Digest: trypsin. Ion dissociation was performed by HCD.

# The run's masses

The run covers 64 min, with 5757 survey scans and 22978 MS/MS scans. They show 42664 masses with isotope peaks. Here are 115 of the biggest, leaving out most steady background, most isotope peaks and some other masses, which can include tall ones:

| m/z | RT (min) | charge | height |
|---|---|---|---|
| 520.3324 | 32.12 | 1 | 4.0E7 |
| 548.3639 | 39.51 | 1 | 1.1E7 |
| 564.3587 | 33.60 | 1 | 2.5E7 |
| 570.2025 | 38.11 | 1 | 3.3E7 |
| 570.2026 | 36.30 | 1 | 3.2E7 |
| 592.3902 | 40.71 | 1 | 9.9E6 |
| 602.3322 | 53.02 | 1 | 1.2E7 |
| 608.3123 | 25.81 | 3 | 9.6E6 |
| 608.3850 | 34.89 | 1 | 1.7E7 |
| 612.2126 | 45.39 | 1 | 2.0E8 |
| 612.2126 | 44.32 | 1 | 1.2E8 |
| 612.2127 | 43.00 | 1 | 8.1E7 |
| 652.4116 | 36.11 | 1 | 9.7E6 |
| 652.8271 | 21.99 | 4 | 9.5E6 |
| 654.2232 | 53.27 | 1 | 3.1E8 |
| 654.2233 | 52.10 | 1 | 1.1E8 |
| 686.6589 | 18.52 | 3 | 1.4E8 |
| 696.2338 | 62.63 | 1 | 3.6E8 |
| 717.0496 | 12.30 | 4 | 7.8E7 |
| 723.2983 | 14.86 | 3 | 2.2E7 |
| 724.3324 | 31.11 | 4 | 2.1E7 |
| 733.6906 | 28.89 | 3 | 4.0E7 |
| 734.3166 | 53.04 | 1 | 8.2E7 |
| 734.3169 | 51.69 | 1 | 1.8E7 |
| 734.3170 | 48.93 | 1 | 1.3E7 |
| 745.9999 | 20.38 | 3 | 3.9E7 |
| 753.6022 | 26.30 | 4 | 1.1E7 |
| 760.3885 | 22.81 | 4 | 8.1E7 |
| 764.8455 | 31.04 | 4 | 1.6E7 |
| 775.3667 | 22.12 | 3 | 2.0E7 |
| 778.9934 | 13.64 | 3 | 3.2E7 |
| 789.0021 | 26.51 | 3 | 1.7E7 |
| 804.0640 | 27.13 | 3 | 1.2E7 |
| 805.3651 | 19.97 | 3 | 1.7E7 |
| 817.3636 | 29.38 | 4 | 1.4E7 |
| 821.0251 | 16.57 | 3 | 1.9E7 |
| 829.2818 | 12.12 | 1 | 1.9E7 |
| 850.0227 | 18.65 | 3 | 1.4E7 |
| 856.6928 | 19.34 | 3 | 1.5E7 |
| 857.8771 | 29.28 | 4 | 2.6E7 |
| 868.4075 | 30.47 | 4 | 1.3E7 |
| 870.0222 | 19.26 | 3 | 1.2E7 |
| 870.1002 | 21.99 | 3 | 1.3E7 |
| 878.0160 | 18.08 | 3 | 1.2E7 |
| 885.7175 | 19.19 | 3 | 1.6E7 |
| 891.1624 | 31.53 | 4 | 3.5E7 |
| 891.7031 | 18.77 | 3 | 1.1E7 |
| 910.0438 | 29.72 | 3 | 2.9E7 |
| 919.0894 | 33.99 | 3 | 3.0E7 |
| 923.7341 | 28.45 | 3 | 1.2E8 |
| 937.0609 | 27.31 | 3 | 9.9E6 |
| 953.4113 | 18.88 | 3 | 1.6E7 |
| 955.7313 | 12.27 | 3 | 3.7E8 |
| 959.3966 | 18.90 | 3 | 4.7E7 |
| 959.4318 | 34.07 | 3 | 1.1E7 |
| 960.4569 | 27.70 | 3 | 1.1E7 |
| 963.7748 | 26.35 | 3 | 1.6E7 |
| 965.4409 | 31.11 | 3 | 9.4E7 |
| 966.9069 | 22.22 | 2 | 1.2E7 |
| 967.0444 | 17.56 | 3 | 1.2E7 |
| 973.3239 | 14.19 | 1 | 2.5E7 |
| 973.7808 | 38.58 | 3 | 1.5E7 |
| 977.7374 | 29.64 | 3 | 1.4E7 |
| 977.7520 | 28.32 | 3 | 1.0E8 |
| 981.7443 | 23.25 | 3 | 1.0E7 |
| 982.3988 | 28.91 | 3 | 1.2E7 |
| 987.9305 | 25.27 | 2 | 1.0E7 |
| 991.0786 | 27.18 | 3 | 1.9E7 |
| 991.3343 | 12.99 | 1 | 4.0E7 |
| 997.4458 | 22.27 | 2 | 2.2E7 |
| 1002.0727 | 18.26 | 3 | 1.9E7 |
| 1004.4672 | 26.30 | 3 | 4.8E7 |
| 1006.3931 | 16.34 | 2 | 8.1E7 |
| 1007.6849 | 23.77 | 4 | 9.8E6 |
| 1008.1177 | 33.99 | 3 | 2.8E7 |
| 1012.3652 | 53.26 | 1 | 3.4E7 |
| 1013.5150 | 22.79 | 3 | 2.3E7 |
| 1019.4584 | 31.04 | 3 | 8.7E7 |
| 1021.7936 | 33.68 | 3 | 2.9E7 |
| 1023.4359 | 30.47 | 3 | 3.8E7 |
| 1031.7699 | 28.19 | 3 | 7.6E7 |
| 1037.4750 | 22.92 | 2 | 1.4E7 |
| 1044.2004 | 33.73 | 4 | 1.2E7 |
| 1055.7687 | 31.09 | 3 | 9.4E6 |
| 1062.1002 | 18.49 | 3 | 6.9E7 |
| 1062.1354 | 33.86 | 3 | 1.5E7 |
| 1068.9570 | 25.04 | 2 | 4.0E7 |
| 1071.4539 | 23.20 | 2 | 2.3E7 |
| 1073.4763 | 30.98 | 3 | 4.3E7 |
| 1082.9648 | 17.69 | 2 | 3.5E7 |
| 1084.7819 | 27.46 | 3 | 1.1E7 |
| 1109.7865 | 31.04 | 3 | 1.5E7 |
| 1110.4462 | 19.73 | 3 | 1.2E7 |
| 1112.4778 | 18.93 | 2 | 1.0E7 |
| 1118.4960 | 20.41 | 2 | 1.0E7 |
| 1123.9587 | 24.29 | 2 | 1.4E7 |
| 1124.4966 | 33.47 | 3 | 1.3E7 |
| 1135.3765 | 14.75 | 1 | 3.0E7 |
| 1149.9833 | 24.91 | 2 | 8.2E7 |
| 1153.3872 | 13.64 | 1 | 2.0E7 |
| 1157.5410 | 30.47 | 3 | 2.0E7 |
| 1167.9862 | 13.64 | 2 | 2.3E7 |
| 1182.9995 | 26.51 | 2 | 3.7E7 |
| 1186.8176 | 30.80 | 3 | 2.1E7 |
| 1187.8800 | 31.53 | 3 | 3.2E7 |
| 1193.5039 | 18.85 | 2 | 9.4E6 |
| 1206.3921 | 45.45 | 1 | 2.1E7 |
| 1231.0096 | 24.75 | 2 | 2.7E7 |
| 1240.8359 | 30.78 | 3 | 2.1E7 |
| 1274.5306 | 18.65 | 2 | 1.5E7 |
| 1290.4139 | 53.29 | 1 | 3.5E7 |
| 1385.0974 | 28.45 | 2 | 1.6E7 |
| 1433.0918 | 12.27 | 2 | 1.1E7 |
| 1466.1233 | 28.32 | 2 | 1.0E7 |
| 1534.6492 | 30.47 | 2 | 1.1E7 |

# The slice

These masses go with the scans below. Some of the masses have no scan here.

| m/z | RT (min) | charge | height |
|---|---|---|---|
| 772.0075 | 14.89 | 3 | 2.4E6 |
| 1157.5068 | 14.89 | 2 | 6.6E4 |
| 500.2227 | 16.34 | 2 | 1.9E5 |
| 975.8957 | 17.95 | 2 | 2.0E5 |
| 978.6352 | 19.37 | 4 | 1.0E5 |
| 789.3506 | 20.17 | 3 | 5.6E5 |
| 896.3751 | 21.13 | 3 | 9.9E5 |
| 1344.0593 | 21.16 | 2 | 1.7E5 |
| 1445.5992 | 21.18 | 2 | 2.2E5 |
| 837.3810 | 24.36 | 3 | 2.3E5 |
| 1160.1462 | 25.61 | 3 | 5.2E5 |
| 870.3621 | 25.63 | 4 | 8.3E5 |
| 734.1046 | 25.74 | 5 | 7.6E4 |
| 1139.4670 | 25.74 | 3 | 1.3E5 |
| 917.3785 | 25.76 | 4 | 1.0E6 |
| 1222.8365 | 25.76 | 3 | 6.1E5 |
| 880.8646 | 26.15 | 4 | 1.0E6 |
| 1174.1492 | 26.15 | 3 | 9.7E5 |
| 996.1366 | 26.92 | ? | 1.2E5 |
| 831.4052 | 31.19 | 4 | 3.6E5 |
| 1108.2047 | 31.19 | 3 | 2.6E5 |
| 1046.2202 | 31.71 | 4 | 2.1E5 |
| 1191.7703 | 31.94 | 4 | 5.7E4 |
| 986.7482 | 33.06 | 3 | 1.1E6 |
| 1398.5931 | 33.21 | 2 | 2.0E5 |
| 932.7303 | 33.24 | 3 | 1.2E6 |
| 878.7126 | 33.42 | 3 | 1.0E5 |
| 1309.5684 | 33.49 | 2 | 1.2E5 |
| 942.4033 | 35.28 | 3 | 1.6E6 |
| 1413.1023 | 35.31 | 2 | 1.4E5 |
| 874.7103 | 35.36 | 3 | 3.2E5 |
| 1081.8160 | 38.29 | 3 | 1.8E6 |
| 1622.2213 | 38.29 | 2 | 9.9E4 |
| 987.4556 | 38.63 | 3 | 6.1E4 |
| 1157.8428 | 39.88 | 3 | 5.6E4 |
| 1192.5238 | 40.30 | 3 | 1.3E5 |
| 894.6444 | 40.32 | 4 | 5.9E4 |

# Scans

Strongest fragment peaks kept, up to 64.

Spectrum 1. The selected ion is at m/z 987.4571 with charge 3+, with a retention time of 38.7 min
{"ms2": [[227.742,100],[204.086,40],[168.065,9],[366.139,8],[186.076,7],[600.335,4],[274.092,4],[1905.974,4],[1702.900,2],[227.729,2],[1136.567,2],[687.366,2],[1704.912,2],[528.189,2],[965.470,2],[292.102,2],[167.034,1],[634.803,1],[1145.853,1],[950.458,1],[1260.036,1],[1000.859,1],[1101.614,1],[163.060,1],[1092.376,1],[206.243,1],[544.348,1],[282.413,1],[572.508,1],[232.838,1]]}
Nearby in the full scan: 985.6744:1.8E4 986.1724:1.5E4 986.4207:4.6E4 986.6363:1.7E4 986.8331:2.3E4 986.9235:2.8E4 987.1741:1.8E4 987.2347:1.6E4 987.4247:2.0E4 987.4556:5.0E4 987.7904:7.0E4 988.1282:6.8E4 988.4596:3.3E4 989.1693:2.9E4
Best hit: NC[Carbamidomethyl]TLLLSTLSPELGGK plus an N-glycan near 1257 Da; its composition is open (strong)
Marked peaks: HexNAc-2H2O (168.065), HexNAc-H2O (186.076), HexNAc (204.086), HexHexNAc (366.139), Hex2HexNAc (528.189), y6 (600.335), y7 (687.366), y11 (1101.614), Y0 (1702.900), Y1 (1905.974)

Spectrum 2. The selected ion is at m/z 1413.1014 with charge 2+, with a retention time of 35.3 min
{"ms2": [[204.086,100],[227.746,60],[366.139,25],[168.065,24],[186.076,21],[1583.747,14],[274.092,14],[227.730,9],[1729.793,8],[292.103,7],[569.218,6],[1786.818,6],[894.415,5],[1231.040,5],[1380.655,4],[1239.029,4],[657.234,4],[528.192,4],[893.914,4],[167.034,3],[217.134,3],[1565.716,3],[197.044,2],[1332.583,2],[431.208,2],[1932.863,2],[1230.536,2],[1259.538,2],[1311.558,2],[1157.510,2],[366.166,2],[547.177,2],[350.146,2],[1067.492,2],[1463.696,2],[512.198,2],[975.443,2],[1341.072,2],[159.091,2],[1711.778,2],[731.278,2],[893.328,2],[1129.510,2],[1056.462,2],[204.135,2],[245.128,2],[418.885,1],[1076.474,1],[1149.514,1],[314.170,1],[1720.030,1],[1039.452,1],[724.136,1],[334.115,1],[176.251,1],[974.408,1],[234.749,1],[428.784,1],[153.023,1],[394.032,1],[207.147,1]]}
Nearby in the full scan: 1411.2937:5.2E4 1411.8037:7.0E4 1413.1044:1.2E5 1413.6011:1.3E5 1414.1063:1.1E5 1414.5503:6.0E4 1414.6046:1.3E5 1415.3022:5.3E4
Best hit: EALPFWMNSTGK plus an N-glycan near 1445 Da; its composition is open (strong)
Marked peaks: imm W (159.091), HexNAc-2H2O (168.065), HexNAc-H2O (186.076), HexNAc (204.086), y2 (204.135), int PF-CO (217.134), int PF (245.128), b3 (314.170), HexHexNAc (366.139), int PFW (431.208), HexHexNAcFuc (512.198), Hex2HexNAc (528.192), Y2++ (893.914), Y2++ isotope (894.415), y9 (1067.492), b9 (1076.474), Y0 (1380.655), Y1 (1583.747), Y1+Fuc (1729.793), Y2 (1786.818), Y2+Fuc (1932.863)

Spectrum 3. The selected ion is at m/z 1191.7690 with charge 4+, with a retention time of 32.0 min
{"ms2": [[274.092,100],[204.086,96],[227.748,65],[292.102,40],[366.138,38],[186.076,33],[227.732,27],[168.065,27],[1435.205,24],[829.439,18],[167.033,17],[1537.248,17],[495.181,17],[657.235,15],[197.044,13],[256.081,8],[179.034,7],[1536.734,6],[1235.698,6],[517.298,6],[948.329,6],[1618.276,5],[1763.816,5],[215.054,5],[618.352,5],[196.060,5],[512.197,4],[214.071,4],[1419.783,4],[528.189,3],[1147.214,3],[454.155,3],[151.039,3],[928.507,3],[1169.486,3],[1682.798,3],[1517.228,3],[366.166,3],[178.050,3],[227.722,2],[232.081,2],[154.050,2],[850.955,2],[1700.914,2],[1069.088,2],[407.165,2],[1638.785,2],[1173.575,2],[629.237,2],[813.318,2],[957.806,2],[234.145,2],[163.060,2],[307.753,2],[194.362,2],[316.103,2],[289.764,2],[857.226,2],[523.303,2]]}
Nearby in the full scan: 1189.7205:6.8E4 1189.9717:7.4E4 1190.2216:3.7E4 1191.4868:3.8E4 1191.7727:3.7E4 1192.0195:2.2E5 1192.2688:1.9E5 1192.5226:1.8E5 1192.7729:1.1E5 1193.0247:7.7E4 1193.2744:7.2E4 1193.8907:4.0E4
Best hit: no peptide assigned

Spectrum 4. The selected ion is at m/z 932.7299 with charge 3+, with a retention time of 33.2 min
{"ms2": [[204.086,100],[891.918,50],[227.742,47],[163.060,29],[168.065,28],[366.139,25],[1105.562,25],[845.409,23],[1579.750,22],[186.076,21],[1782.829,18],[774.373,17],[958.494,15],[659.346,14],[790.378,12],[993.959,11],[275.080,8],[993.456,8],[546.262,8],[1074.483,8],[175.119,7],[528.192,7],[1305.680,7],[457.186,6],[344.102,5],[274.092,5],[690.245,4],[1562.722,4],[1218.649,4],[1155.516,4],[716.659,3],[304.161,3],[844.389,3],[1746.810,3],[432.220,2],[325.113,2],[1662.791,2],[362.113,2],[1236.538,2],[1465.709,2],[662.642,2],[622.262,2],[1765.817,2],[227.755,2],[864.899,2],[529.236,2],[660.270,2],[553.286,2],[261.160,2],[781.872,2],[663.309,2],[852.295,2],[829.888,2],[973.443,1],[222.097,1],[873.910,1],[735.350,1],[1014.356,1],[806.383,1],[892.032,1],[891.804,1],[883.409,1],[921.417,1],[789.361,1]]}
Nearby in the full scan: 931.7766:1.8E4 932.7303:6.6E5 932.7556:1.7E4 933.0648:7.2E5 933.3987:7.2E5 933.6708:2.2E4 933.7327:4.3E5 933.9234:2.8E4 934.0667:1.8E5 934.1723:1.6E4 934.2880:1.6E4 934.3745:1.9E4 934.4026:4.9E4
Best hit: NC[Carbamidomethyl]SIFLADINQER plus an N-glycan near 1216 Da; its composition is open (strong)
Marked peaks: HexNAc-2H2O (168.065), y1 (175.119), HexNAc-H2O (186.076), HexNAc (204.086), int IF (261.160), b2 (275.080), y2 (304.161), b3-H2O (344.102), b3 (362.113), HexHexNAc (366.139), y3 (432.220), b4-H2O (457.186), Hex2HexNAc (528.192), y4-NH3 (529.236), y4 (546.262), y9++ (553.286), b5 (622.262), y5 (659.346), Y2+++ (662.642), Y3+++ (716.659), b6 (735.350), y6 (774.373), b7-NH3 (789.361), Y0++ (790.378), b7 (806.383), y7 (845.409), Y1++ (891.918), b8 (921.417), y8 (958.494), Y2++ (993.456), Y2++ isotope (993.959), Y3++ (1074.483), y9 (1105.562), Y4++ (1155.516), y10 (1218.649), Y5++ (1236.538), y11 (1305.680), y12 (1465.709), Y0 (1579.750), Y1 (1782.829)

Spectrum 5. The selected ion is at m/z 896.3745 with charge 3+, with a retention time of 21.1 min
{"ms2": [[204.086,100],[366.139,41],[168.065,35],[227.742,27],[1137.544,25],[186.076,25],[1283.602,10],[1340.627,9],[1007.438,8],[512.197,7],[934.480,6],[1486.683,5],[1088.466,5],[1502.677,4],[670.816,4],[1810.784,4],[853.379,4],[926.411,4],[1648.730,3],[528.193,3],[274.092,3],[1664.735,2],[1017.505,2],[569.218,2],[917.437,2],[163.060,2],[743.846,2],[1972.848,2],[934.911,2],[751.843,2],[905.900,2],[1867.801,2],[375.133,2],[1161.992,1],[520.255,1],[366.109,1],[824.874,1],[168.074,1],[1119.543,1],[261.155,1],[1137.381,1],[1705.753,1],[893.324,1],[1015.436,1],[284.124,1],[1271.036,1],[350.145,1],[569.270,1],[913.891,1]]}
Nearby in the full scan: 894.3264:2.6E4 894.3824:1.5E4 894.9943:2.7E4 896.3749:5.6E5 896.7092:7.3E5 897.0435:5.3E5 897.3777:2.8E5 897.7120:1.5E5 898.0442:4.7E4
Best hit: LSVDC[Carbamidomethyl]VNK, glycosylated (about 1753 Da of glycan, composition uncertain) (strong)
Marked peaks: HexNAc-2H2O (168.065), HexNAc-H2O (186.076), HexNAc (204.086), y2 (261.155), HexHexNAc (366.139), int VDC[Carbamidomethyl] (375.133), HexHexNAcFuc (512.197), y4 (520.255), Hex2HexNAc (528.193), Y1++ (569.270), Y2++ (670.816), Y2+Fuc++ (743.846), Y3++ (751.843), Y5++ (913.891), Y0 (934.480), Y1 (1137.544), Y1+Fuc (1283.602), Y2 (1340.627), Y2+Fuc (1486.683), Y3 (1502.677), Y4 (1664.735)

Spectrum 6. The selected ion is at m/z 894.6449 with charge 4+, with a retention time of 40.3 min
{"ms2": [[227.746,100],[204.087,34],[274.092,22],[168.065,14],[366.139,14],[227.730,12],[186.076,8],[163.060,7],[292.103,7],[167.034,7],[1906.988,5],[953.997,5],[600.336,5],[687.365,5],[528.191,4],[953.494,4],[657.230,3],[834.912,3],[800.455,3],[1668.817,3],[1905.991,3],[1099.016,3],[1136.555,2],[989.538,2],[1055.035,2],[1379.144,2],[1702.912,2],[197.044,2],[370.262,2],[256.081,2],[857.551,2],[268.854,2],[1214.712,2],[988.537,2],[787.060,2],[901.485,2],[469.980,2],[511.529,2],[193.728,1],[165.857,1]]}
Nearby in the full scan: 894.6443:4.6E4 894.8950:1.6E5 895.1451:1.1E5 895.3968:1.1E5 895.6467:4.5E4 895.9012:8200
Best hit: N[Glycan:HexNAc3Hex6NeuAc1]C[Carbamidomethyl]TLLLSTLSPELGGK (strong)
Marked peaks: HexNAc-2H2O (168.065), HexNAc-H2O (186.076), HexNAc (204.087), NeuAc-H2O (274.092), NeuAc (292.103), HexHexNAc (366.139), Hex2HexNAc (528.191), y6 (600.336), HexHexNAcNeuAc (657.230), y7 (687.365), y8 (800.455), y9 (901.485), Y1++ (953.494), Y1++ isotope (953.997), y10 (988.537), Y2++ (1055.035), y12 (1214.712), Y0 (1702.912), Y1 (1905.991), Y1 isotope (1906.988)

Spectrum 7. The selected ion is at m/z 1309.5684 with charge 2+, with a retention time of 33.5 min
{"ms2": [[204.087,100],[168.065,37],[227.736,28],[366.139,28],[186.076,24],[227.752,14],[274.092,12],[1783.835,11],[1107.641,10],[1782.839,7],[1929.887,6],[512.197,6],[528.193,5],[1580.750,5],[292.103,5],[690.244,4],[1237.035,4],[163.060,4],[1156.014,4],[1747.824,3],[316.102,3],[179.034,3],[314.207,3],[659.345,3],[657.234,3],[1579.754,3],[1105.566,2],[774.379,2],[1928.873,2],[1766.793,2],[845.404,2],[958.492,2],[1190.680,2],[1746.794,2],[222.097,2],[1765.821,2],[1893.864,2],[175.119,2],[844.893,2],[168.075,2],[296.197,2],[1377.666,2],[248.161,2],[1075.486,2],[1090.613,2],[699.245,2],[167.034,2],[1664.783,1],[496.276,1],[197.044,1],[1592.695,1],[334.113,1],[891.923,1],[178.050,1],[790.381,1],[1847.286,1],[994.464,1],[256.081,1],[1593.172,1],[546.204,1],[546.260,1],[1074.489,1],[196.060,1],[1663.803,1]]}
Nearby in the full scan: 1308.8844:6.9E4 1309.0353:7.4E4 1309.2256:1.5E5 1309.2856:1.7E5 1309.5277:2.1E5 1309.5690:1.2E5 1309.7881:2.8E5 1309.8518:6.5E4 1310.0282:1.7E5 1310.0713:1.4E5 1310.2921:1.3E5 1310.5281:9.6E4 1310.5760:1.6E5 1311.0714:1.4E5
Best hit: NC[Carbamidomethyl]SIFLADINQER plus an N-glycan near 1038 Da; its composition is open (strong)
Marked peaks: HexNAc-2H2O (168.065), y1 (175.119), HexNAc-H2O (186.076), HexNAc (204.087), a3 (334.113), HexHexNAc (366.139), HexHexNAcFuc (512.197), Hex2HexNAc (528.193), y4 (546.260), y5 (659.345), y6 (774.379), Y0++ (790.381), y7 (845.404), Y1++ (891.923), y8 (958.492), Y3++ (1074.489), y9 (1105.566), Y0 (1579.754), Y1 (1782.839), Y1 isotope (1783.835), Y1+Fuc (1928.873)

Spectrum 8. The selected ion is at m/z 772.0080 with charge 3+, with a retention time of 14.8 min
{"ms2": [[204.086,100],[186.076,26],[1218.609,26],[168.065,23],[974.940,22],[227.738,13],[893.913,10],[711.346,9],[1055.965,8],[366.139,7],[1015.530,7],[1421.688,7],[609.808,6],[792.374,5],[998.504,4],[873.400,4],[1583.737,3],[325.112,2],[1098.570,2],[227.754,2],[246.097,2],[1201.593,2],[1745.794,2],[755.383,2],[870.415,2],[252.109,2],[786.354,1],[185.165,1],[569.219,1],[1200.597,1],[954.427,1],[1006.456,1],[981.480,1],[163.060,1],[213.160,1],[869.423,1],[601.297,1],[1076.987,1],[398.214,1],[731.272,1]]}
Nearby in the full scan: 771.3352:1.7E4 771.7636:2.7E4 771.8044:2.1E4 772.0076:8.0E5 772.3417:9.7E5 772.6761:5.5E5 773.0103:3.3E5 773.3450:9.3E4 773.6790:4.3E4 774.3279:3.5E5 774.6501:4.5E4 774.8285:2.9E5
Best hit: VIYQNHN[Glycan:HexNAc4Hex3]K (strong)
Marked peaks: HexNAc-2H2O (168.065), a2 (185.165), HexNAc-H2O (186.076), HexNAc (204.086), b2 (213.160), int NH (252.109), HexHexNAc (366.139), y3 (398.214), b5-NH3 (601.297), Y1++ (609.808), Y2++ (711.346), b6 (755.383), y6-NH3 (786.354), Y3++ (792.374), b7 (869.423), Y4++ (873.400), Y5++ (954.427), Y0 (1015.530), Y1 (1218.609), Y2 (1421.688), Y3 (1583.737), Y4 (1745.794)

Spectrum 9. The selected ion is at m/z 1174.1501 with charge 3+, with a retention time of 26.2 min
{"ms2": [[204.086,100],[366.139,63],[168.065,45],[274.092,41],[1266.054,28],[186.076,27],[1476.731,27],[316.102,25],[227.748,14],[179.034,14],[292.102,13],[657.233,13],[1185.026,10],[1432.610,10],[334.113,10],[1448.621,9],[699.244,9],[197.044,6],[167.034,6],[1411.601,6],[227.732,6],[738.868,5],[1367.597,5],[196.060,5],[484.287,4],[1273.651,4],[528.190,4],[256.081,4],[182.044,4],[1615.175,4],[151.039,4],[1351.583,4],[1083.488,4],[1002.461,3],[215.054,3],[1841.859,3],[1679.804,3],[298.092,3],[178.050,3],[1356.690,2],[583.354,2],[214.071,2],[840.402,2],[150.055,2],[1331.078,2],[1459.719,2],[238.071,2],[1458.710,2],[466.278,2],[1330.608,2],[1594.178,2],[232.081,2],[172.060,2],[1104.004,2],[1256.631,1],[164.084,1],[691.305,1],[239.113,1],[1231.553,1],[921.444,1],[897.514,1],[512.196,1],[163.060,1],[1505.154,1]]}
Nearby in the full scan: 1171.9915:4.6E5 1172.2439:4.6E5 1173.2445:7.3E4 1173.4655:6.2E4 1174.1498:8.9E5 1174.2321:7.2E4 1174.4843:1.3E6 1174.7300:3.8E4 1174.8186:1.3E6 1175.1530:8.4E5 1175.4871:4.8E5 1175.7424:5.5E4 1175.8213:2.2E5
Best hit: FNDTNVVHTVK, glycosylated (about 2246 Da of glycan, composition uncertain), taking the precursor as the M+1 isotope peak (strong)
Marked peaks: HexNAc-2H2O (168.065), HexNAc-H2O (186.076), HexNAc (204.086), int HT (239.113), NeuAc-H2O (274.092), NeuAc (292.102), HexHexNAc (366.139), y4-H2O (466.278), y4 (484.287), Hex2HexNAc (528.190), y5 (583.354), HexHexNAcNeuAc (657.233), b6 (691.305), Y1++ (738.868), Y2++ (840.402), y8 (897.514), Y3++ (921.444), Y4++ (1002.461), Y5++ (1083.488), Y0 (1273.651), Y1 (1476.731), Y2 (1679.804), Y3 (1841.859)

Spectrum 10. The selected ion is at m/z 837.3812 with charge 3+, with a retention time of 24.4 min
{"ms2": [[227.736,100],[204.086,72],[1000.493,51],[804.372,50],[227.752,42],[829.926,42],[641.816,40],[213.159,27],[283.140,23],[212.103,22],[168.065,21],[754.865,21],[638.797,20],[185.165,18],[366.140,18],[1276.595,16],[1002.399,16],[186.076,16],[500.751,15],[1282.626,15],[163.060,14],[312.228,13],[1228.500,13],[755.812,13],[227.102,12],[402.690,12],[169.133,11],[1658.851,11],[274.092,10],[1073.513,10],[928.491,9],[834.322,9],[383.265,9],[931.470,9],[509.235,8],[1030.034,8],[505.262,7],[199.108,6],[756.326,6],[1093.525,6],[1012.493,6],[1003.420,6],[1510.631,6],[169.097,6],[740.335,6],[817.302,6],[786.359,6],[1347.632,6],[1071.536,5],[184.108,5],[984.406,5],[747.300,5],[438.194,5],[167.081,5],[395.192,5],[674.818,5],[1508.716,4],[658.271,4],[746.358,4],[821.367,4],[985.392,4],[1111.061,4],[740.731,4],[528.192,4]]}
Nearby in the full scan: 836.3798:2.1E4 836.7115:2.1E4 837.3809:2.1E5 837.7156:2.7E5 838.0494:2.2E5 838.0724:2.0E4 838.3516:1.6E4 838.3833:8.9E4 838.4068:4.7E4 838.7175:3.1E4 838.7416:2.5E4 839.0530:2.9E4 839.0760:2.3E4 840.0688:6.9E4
Best hit: QENSSNSSPAPEPNAPVPSDGTEAK (strong)
Marked peaks: int PNA (283.140), int PAPE (395.192), y8++ (402.690), int PEPN (438.194), y10++ (500.751), y5 (505.262), int PEPNA (509.235), y13++ (641.816), y15-NH3++ (746.358), y15++ (754.865), y8-H2O (786.359), y8 (804.372), b8-NH3 (817.302), b8 (834.322), b10-H2O (984.406), b10-NH3 (985.392), y10 (1000.493), y11 (1071.536), b12 (1228.500), y13 (1282.626), y15 (1508.716), b15 (1510.631)

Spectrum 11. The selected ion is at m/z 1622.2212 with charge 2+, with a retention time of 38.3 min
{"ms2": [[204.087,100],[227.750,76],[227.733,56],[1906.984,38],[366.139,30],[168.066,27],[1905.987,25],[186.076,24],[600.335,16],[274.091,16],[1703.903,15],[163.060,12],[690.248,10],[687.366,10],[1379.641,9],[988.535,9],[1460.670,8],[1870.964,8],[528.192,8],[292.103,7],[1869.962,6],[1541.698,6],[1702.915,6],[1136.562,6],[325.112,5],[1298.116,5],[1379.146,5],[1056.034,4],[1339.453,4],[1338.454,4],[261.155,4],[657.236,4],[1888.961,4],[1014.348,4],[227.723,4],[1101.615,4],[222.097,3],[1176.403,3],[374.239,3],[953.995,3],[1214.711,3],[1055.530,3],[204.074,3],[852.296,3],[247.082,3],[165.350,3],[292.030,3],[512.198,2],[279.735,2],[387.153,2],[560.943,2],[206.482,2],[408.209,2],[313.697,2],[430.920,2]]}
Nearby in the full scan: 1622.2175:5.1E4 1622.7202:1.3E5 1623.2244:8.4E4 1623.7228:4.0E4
Best hit: NC[Carbamidomethyl]TLLLSTLSPELGGK with an N-glycan of about 1541 Da, composition not settled (strong)
Marked peaks: HexNAc-2H2O (168.066), HexNAc-H2O (186.076), HexNAc (204.087), a2 (247.082), y3 (261.155), HexHexNAc (366.139), y4 (374.239), Hex2HexNAc (528.192), y6 (600.335), y7 (687.366), y10 (988.535), y11 (1101.615), y12 (1214.711), Y5++ (1298.116), Y0 (1702.915), Y1 (1905.987), Y1 isotope (1906.984)

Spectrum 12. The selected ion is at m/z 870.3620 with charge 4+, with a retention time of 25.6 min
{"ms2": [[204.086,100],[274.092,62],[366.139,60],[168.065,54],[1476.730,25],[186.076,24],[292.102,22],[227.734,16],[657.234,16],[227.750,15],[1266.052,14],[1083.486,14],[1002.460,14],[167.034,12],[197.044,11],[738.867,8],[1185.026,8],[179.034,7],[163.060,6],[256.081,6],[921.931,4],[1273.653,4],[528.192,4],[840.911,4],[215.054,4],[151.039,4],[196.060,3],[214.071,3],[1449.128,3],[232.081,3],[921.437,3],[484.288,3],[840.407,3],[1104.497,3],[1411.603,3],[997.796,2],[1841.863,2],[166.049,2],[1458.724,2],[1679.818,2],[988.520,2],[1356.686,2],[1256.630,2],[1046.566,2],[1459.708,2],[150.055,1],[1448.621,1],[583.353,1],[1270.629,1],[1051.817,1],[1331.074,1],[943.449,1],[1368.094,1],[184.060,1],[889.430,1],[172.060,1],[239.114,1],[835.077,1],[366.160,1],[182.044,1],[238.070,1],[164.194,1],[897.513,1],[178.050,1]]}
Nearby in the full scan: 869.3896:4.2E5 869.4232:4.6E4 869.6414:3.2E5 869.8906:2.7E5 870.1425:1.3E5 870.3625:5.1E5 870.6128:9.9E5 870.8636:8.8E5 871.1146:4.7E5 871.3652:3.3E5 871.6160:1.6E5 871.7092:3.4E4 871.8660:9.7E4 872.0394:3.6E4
Best hit: FN[Glycan:HexNAc4Hex5NeuAc2]DTNVVHTVK (strong)
Marked peaks: HexNAc-2H2O (168.065), HexNAc-H2O (186.076), HexNAc (204.086), int HT (239.114), NeuAc-H2O (274.092), NeuAc (292.102), HexHexNAc (366.139), y4 (484.288), Hex2HexNAc (528.192), y5 (583.353), HexHexNAcNeuAc (657.234), Y1++ (738.867), Y2++ (840.407), Y2++ isotope (840.911), y8 (897.513), Y3++ (921.437), Y3++ isotope (921.931), Y4++ (1002.460), Y5++ (1083.486), Y0 (1273.653), Y1 (1476.730), Y2 (1679.818), Y3 (1841.863)

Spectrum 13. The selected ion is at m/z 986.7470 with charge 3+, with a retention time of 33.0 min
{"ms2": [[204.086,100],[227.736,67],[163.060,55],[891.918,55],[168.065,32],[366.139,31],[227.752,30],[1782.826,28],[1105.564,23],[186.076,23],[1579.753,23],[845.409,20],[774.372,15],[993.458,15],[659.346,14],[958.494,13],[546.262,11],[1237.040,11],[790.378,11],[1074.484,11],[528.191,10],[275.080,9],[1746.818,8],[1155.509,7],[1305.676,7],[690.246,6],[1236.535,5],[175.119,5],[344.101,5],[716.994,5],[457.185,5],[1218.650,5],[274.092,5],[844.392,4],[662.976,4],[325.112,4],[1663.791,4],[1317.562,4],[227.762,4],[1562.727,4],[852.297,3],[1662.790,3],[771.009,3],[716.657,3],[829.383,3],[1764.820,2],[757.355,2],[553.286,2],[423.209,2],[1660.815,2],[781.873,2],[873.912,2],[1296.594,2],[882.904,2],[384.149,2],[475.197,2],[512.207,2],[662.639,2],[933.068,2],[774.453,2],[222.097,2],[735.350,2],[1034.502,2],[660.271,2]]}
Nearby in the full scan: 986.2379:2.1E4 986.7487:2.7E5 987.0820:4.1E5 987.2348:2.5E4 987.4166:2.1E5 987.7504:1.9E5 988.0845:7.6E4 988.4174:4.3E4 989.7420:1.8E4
Best hit: N[Glycan:HexNAc2Hex6]C[Carbamidomethyl]SIFLADINQER (strong)
Marked peaks: HexNAc-2H2O (168.065), y1 (175.119), HexNAc-H2O (186.076), HexNAc (204.086), b2 (275.080), b3-H2O (344.101), HexHexNAc (366.139), y7++ (423.209), b4-H2O (457.185), b4 (475.197), Hex2HexNAc (528.191), y4 (546.262), y9++ (553.286), y5 (659.346), Y2+++ (662.639), Y3+++ (716.657), Y3+++ isotope (716.994), b6 (735.350), y6 (774.372), Y0++ (790.378), y7 (845.409), Y1++ (891.918), y8 (958.494), Y2++ (993.458), b9 (1034.502), Y3++ (1074.484), y9 (1105.564), Y4++ (1155.509), y10 (1218.650), Y5++ (1236.535), Y5++ isotope (1237.040), y11 (1305.676), Y0 (1579.753), Y1 (1782.826)

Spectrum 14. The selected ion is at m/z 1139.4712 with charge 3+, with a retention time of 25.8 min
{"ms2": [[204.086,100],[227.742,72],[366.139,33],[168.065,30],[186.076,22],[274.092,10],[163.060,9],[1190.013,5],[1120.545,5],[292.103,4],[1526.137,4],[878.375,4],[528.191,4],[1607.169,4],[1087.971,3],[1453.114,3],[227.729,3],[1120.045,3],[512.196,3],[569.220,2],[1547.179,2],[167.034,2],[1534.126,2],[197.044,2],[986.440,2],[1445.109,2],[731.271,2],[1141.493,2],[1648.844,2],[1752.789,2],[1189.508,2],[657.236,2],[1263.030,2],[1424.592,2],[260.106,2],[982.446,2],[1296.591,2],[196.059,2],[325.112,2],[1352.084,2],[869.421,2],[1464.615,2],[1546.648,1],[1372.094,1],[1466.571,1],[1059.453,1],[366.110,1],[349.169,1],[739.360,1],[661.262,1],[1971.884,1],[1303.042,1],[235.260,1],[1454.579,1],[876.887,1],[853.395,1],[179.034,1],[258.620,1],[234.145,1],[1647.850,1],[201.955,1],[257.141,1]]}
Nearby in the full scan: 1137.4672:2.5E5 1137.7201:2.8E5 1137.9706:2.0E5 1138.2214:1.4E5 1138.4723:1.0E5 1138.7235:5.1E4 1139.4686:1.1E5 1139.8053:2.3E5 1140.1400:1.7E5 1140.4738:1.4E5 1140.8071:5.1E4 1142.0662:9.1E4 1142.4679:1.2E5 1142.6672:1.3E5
Best hit: VC[Carbamidomethyl]TGNESLEENYVQDSK plus an N-glycan near 1445 Da; its composition is open (strong)
Marked peaks: HexNAc-2H2O (168.065), HexNAc-H2O (186.076), HexNAc (204.086), y2 (234.145), b2 (260.106), y3 (349.169), HexHexNAc (366.139), HexHexNAcFuc (512.196), Hex2HexNAc (528.191), b6 (661.262), b7-NH3 (731.271), y6 (739.360), y7 (853.395), y8 (982.446), Y0++ (986.440), Y1++ (1087.971), Y2++ (1189.508), Y2++ isotope (1190.013), Y0 (1971.884)

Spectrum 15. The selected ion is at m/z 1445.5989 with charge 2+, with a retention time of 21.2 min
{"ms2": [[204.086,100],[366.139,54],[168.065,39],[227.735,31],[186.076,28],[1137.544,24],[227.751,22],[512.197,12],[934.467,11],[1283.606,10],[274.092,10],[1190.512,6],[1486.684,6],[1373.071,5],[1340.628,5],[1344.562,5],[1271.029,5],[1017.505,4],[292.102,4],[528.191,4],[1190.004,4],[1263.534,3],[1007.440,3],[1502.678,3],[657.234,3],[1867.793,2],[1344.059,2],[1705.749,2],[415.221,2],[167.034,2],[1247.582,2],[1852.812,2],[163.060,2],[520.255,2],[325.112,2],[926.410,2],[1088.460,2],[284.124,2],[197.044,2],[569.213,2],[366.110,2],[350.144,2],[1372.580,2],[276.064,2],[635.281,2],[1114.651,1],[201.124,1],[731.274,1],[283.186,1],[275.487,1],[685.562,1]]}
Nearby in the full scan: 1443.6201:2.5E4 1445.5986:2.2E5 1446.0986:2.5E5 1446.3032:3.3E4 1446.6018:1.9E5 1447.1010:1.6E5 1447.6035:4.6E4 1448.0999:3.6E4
Best hit: LSVDC[Carbamidomethyl]VNK with an N-glycan of about 1956 Da, composition not settled (strong)
Marked peaks: HexNAc-2H2O (168.065), HexNAc-H2O (186.076), b2 (201.124), HexNAc (204.086), int DC[Carbamidomethyl] (276.064), HexHexNAc (366.139), b4 (415.221), HexHexNAcFuc (512.197), y4 (520.255), Hex2HexNAc (528.191), y5 (635.281), Y0 (934.467), Y1 (1137.544), Y1+Fuc (1283.606), Y2 (1340.628), Y2+Fuc (1486.684), Y3 (1502.678)

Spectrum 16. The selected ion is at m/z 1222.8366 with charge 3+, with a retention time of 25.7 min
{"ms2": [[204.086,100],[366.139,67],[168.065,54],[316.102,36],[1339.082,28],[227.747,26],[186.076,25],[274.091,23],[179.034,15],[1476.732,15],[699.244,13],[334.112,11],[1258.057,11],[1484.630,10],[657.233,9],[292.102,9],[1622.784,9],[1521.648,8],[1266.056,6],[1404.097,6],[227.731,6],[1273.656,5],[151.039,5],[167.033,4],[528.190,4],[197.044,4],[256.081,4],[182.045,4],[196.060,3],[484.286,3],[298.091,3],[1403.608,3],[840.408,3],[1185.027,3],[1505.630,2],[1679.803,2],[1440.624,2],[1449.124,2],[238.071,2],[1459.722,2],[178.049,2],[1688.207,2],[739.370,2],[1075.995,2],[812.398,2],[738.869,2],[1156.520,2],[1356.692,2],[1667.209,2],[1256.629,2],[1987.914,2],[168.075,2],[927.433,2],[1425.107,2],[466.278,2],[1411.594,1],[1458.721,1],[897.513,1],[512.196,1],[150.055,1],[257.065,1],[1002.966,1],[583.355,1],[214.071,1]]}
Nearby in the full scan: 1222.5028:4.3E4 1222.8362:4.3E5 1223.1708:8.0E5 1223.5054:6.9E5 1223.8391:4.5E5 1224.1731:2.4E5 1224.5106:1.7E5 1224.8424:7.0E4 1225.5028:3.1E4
Best hit: FN[Glycan:HexNAc5Hex4Fuc1NeuAc2]DTNVVHTVK isolated at M+1 (strong)
Marked peaks: HexNAc-2H2O (168.065), HexNAc-H2O (186.076), HexNAc (204.086), NeuAc-H2O (274.091), NeuAc (292.102), HexHexNAc (366.139), y4-H2O (466.278), y4 (484.286), HexHexNAcFuc (512.196), Hex2HexNAc (528.190), y5 (583.355), HexHexNAcNeuAc (657.233), Y1++ (738.869), Y1++ isotope (739.370), Y2++ (840.408), y8 (897.513), b8 (927.433), Y0 (1273.656), Y1 (1476.732), Y1+Fuc (1622.784), Y2 (1679.803)

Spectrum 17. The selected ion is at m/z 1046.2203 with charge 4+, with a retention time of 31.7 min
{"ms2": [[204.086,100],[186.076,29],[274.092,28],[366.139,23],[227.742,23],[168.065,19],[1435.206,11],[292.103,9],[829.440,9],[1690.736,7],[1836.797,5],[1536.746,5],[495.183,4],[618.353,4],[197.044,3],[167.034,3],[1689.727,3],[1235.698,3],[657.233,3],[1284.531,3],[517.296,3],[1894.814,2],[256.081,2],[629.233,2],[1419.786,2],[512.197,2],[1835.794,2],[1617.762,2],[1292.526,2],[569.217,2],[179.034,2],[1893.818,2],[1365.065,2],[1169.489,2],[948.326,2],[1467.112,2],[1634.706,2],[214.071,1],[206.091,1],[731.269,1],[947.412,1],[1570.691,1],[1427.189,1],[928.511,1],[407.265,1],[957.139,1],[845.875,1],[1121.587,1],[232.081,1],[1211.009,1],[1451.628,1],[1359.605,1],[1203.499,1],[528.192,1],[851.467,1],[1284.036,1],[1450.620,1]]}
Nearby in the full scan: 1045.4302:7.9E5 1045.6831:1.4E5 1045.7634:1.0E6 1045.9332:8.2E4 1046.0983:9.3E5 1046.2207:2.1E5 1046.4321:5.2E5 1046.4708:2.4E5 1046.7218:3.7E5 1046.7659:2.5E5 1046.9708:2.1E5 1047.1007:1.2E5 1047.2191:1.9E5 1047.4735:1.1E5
Best hit: unassigned

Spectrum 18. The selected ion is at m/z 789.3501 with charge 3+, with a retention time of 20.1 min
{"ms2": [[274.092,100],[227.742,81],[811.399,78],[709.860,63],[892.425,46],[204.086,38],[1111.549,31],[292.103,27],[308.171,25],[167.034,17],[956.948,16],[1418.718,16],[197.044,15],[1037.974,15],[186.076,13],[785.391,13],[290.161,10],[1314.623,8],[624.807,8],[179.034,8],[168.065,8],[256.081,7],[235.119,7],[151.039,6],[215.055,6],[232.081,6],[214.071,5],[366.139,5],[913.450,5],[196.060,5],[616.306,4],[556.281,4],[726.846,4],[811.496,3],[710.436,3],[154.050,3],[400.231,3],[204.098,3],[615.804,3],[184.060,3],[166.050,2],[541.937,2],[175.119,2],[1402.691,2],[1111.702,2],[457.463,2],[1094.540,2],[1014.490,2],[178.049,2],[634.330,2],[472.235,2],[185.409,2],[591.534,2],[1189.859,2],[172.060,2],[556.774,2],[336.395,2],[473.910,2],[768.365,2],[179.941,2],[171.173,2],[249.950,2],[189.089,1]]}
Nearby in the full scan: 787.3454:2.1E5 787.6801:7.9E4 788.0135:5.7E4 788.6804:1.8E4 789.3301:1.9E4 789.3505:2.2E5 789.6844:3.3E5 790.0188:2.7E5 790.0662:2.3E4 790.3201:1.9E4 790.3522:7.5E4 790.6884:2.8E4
Best hit: AVHPTQPSSNPAGR, carrying O-linked sugar of composition HexNAc1Hex1NeuAc2 (+947.323 Da) at an undetermined site (strong)
Marked peaks: HexNAc-2H2O (168.065), y1 (175.119), HexNAc-H2O (186.076), HexNAc (204.086), int HP (235.119), NeuAc-H2O (274.092), b3-H2O (290.161), NeuAc (292.103), b3 (308.171), HexHexNAc (366.139), y4 (400.231), y11++ (556.281), y12-H2O++ (615.804), y12-H2O++ isotope (616.306), y12++ (624.807), b6 (634.330), Y0++ (709.860), y8-NH3 (768.365), y8 (785.391), Y1++ (811.399), y9 (913.450), y10 (1014.490), y11 (1111.549), Y0 (1418.718)

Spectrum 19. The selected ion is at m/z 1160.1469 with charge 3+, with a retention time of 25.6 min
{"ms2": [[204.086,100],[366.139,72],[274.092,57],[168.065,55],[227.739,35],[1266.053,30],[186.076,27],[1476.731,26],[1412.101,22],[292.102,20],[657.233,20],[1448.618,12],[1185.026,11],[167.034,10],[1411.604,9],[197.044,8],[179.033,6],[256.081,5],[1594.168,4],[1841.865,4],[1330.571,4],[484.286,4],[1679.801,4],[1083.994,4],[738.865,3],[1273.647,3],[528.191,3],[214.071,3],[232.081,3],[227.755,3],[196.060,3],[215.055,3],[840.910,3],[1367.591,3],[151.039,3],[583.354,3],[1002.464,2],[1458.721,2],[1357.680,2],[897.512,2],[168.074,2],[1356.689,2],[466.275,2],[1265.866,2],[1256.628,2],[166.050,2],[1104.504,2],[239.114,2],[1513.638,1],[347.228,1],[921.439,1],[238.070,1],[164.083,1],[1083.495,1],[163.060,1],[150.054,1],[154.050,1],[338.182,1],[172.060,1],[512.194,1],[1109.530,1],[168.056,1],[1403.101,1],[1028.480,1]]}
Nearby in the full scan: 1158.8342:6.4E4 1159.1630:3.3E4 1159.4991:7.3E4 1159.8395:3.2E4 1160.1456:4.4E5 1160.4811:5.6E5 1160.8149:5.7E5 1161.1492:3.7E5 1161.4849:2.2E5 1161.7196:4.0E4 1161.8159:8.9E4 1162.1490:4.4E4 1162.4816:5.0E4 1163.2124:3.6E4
Best hit: FNDTNVVHTVK plus an N-glycan near 2205 Da; its composition is open (strong)
Marked peaks: HexNAc-2H2O (168.065), HexNAc-H2O (186.076), HexNAc (204.086), int HT (239.114), NeuAc-H2O (274.092), NeuAc (292.102), y9+++ (338.182), y3 (347.228), HexHexNAc (366.139), y4-H2O (466.275), y4 (484.286), Hex2HexNAc (528.191), y5 (583.354), HexHexNAcNeuAc (657.233), Y1++ (738.865), y8 (897.512), Y3++ (921.439), Y4++ (1002.464), b9 (1028.480), Y5++ (1083.495), b10-H2O (1109.530), Y0 (1273.647), Y1 (1476.731), Y2 (1679.801), Y3 (1841.865)

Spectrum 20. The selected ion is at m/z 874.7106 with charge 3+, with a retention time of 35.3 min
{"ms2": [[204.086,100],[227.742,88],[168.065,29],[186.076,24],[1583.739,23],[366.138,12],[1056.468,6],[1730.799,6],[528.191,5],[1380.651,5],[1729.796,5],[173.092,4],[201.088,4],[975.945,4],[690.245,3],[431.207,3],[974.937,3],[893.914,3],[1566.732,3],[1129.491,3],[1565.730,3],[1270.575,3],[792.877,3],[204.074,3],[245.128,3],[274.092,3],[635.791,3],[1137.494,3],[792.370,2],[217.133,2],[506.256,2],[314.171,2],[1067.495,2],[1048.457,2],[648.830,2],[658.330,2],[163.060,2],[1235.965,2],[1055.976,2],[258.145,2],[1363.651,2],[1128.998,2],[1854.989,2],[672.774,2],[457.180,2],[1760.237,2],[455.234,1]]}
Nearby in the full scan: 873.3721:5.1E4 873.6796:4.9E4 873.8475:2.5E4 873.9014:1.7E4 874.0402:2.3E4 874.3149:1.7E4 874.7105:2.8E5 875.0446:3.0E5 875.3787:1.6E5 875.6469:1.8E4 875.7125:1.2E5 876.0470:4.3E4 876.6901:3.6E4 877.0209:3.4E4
Best hit: EALPFWMN[Glycan:HexNAc3Hex3Fuc1]STGK (strong)
Marked peaks: HexNAc-2H2O (168.065), a2 (173.092), HexNAc-H2O (186.076), b2 (201.088), HexNAc (204.086), int PF-CO (217.133), int PF (245.128), b3 (314.171), HexHexNAc (366.138), int PFW (431.207), y5 (506.256), Hex2HexNAc (528.191), Y1++ (792.370), Y1++ isotope (792.877), Y2++ (893.914), Y3++ (974.937), Y4++ (1055.976), y9 (1067.495), Y0 (1380.651), Y1 (1583.739), Y1+Fuc (1729.796), Y1+Fuc isotope (1730.799)

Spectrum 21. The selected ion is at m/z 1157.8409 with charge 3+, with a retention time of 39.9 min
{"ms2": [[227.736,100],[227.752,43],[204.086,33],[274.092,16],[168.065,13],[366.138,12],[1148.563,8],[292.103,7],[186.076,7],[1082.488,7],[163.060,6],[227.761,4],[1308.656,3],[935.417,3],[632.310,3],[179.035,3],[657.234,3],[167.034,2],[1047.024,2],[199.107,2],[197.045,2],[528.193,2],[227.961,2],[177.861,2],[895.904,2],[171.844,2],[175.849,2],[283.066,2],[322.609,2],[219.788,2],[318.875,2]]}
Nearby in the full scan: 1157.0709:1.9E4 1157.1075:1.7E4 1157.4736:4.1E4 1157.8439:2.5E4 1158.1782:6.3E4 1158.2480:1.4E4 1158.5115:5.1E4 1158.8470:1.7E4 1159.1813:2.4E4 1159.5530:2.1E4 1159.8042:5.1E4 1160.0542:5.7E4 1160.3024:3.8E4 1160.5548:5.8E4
Best hit: GLWNNTVLIFSTDNGGQTR, glycosylated (about 1378 Da of glycan, composition uncertain) (strong)
Marked peaks: HexNAc-2H2O (168.065), HexNAc-H2O (186.076), HexNAc (204.086), HexHexNAc (366.138), Hex2HexNAc (528.193), y6 (632.310), y9 (935.417), Y0++ (1047.024), y10 (1082.488), Y1++ (1148.563), y12 (1308.656)

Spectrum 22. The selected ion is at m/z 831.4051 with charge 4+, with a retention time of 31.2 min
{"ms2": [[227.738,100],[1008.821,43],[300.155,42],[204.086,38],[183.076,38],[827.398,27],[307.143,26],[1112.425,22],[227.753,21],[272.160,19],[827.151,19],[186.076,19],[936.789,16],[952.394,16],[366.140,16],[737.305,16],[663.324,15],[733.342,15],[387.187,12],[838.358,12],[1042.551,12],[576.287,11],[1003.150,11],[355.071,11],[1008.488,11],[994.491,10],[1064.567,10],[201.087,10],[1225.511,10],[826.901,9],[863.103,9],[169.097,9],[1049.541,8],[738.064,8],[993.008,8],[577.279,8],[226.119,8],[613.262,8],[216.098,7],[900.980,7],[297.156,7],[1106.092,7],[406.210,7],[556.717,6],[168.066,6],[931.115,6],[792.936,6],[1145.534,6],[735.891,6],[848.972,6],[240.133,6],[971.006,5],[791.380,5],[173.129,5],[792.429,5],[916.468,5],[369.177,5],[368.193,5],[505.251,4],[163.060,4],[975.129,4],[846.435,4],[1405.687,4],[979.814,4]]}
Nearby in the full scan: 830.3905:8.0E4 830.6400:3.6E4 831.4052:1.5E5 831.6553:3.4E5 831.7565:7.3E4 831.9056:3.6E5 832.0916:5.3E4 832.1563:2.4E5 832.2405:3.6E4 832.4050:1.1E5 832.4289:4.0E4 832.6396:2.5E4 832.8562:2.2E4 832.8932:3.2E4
Best hit: [Acetyl]-SAVSQPQAAHAPLEKPASTAILC[Carbamidomethyl]NTC[Carbamidomethyl]GNVC[Carbamidomethyl]K (strong)
Marked peaks: b2-H2O (183.076), b2 (201.087), a3 (272.160), int PQA (297.156), b3 (300.155), y2 (307.143), int PQAA (368.193), b4-H2O (369.177), b4 (387.187), y3 (406.210), int PQAAH (505.251), y9++ (556.717), int PQAAHA (576.287), y5 (577.279), y10++ (613.262), y6 (737.305), precursor-H2O++++ (826.901), precursor-NH3++++ (827.151), precursor-NH3++++ isotope (827.398), y7 (838.358), y26+++ (936.789), y8 (952.394), b20++ (993.008), y28+++ (1008.488), b21++ (1049.541), b22++ (1106.092), y9 (1112.425), y10 (1225.511)

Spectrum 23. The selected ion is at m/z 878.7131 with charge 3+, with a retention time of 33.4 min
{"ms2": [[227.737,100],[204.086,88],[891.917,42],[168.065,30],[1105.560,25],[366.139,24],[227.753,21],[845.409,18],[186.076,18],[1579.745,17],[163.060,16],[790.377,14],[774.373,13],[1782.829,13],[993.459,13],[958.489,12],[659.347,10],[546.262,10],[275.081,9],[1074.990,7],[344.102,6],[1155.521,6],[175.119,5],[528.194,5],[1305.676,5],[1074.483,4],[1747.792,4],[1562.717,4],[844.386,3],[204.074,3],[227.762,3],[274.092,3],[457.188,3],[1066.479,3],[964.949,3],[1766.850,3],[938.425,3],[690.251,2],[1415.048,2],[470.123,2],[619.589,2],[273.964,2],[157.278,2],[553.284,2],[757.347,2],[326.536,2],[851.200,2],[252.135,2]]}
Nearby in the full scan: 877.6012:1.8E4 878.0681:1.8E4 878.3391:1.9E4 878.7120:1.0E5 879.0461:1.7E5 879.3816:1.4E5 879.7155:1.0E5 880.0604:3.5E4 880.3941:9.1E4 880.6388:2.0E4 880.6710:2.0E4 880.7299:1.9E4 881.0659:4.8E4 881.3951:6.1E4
Best hit: NC[Carbamidomethyl]SIFLADINQER, glycosylated (about 1054 Da of glycan, composition uncertain) (strong)
Marked peaks: HexNAc-2H2O (168.065), y1 (175.119), HexNAc-H2O (186.076), HexNAc (204.086), b2 (275.081), b3-H2O (344.102), HexHexNAc (366.139), b4-H2O (457.188), Hex2HexNAc (528.194), y4 (546.262), y9++ (553.284), y5 (659.347), y6-NH3 (757.347), y6 (774.373), Y0++ (790.377), y7 (845.409), Y1++ (891.917), y8 (958.489), Y2++ (993.459), Y3++ (1074.483), Y3++ isotope (1074.990), y9 (1105.560), Y4++ (1155.521), y11 (1305.676), Y0 (1579.745), Y1 (1782.829)

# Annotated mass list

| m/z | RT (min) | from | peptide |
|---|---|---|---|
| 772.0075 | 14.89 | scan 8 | VIYQNHN[Glycan:HexNAc4Hex3]K |
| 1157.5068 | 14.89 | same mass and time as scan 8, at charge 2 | VIYQNHN[Glycan:HexNAc4Hex3]K |
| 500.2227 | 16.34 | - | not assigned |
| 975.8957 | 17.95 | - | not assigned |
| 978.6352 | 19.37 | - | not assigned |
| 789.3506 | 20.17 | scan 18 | AVHPTQPSSNPAGR plus O-linked sugar of composition HexNAc1Hex1NeuAc2 (+947.323 Da), site not determined |
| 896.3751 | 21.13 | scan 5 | LSVDC[Carbamidomethyl]VNK carrying about 1753 Da of N-glycan of unsettled composition |
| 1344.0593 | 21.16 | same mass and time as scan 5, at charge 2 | LSVDC[Carbamidomethyl]VNK with an N-glycan of about 1753 Da, composition not settled |
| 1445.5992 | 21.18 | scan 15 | LSVDC[Carbamidomethyl]VNK carrying about 1956 Da of N-glycan of unsettled composition |
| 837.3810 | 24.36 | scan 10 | QENSSNSSPAPEPNAPVPSDGTEAK |
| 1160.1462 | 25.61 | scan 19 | FNDTNVVHTVK plus an N-glycan near 2205 Da; its composition is open |
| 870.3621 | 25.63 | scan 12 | FN[Glycan:HexNAc4Hex5NeuAc2]DTNVVHTVK |
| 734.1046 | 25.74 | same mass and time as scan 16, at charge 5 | FN[Glycan:HexNAc5Hex4Fuc1NeuAc2]DTNVVHTVK isolated at M+1 |
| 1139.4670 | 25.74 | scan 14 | VC[Carbamidomethyl]TGNESLEENYVQDSK plus an N-glycan near 1445 Da; its composition is open |
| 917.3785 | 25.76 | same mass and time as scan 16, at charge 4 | FN[Glycan:HexNAc5Hex4Fuc1NeuAc2]DTNVVHTVK isolated at M+1 |
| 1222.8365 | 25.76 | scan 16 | FN[Glycan:HexNAc5Hex4Fuc1NeuAc2]DTNVVHTVK isolated at M+1 |
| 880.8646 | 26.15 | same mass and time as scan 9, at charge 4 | FNDTNVVHTVK carrying about 2246 Da of N-glycan of unsettled composition, taking the precursor as the M+1 isotope peak |
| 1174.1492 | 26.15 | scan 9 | FNDTNVVHTVK with an N-glycan of about 2246 Da, composition not settled, taking the precursor as the M+1 isotope peak |
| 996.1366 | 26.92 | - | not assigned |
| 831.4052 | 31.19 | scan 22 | [Acetyl]-SAVSQPQAAHAPLEKPASTAILC[Carbamidomethyl]NTC[Carbamidomethyl]GNVC[Carbamidomethyl]K |
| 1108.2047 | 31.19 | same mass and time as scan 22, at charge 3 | [Acetyl]-SAVSQPQAAHAPLEKPASTAILC[Carbamidomethyl]NTC[Carbamidomethyl]GNVC[Carbamidomethyl]K |
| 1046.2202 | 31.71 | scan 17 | not assigned |
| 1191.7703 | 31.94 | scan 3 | not assigned |
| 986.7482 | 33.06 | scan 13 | N[Glycan:HexNAc2Hex6]C[Carbamidomethyl]SIFLADINQER |
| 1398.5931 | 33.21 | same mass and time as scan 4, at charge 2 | NC[Carbamidomethyl]SIFLADINQER plus an N-glycan near 1216 Da; its composition is open |
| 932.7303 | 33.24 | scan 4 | NC[Carbamidomethyl]SIFLADINQER carrying about 1216 Da of N-glycan of unsettled composition |
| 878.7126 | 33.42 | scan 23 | NC[Carbamidomethyl]SIFLADINQER carrying about 1054 Da of N-glycan of unsettled composition |
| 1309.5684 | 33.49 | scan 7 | NC[Carbamidomethyl]SIFLADINQER with an N-glycan of about 1038 Da, composition not settled |
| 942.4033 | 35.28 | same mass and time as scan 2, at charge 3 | EALPFWMNSTGK, glycosylated (about 1445 Da of glycan, composition uncertain) |
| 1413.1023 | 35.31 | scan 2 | EALPFWMNSTGK plus an N-glycan near 1445 Da; its composition is open |
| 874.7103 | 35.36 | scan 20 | EALPFWMN[Glycan:HexNAc3Hex3Fuc1]STGK |
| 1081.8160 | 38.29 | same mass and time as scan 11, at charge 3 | NC[Carbamidomethyl]TLLLSTLSPELGGK, glycosylated (about 1541 Da of glycan, composition uncertain) |
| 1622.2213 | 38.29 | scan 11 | NC[Carbamidomethyl]TLLLSTLSPELGGK plus an N-glycan near 1541 Da; its composition is open |
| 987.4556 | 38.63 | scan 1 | NC[Carbamidomethyl]TLLLSTLSPELGGK carrying about 1257 Da of N-glycan of unsettled composition |
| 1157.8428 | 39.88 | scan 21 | GLWNNTVLIFSTDNGGQTR with an N-glycan of about 1378 Da, composition not settled |
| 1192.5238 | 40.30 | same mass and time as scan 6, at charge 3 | N[Glycan:HexNAc3Hex6NeuAc1]C[Carbamidomethyl]TLLLSTLSPELGGK |
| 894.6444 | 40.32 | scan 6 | N[Glycan:HexNAc3Hex6NeuAc1]C[Carbamidomethyl]TLLLSTLSPELGGK |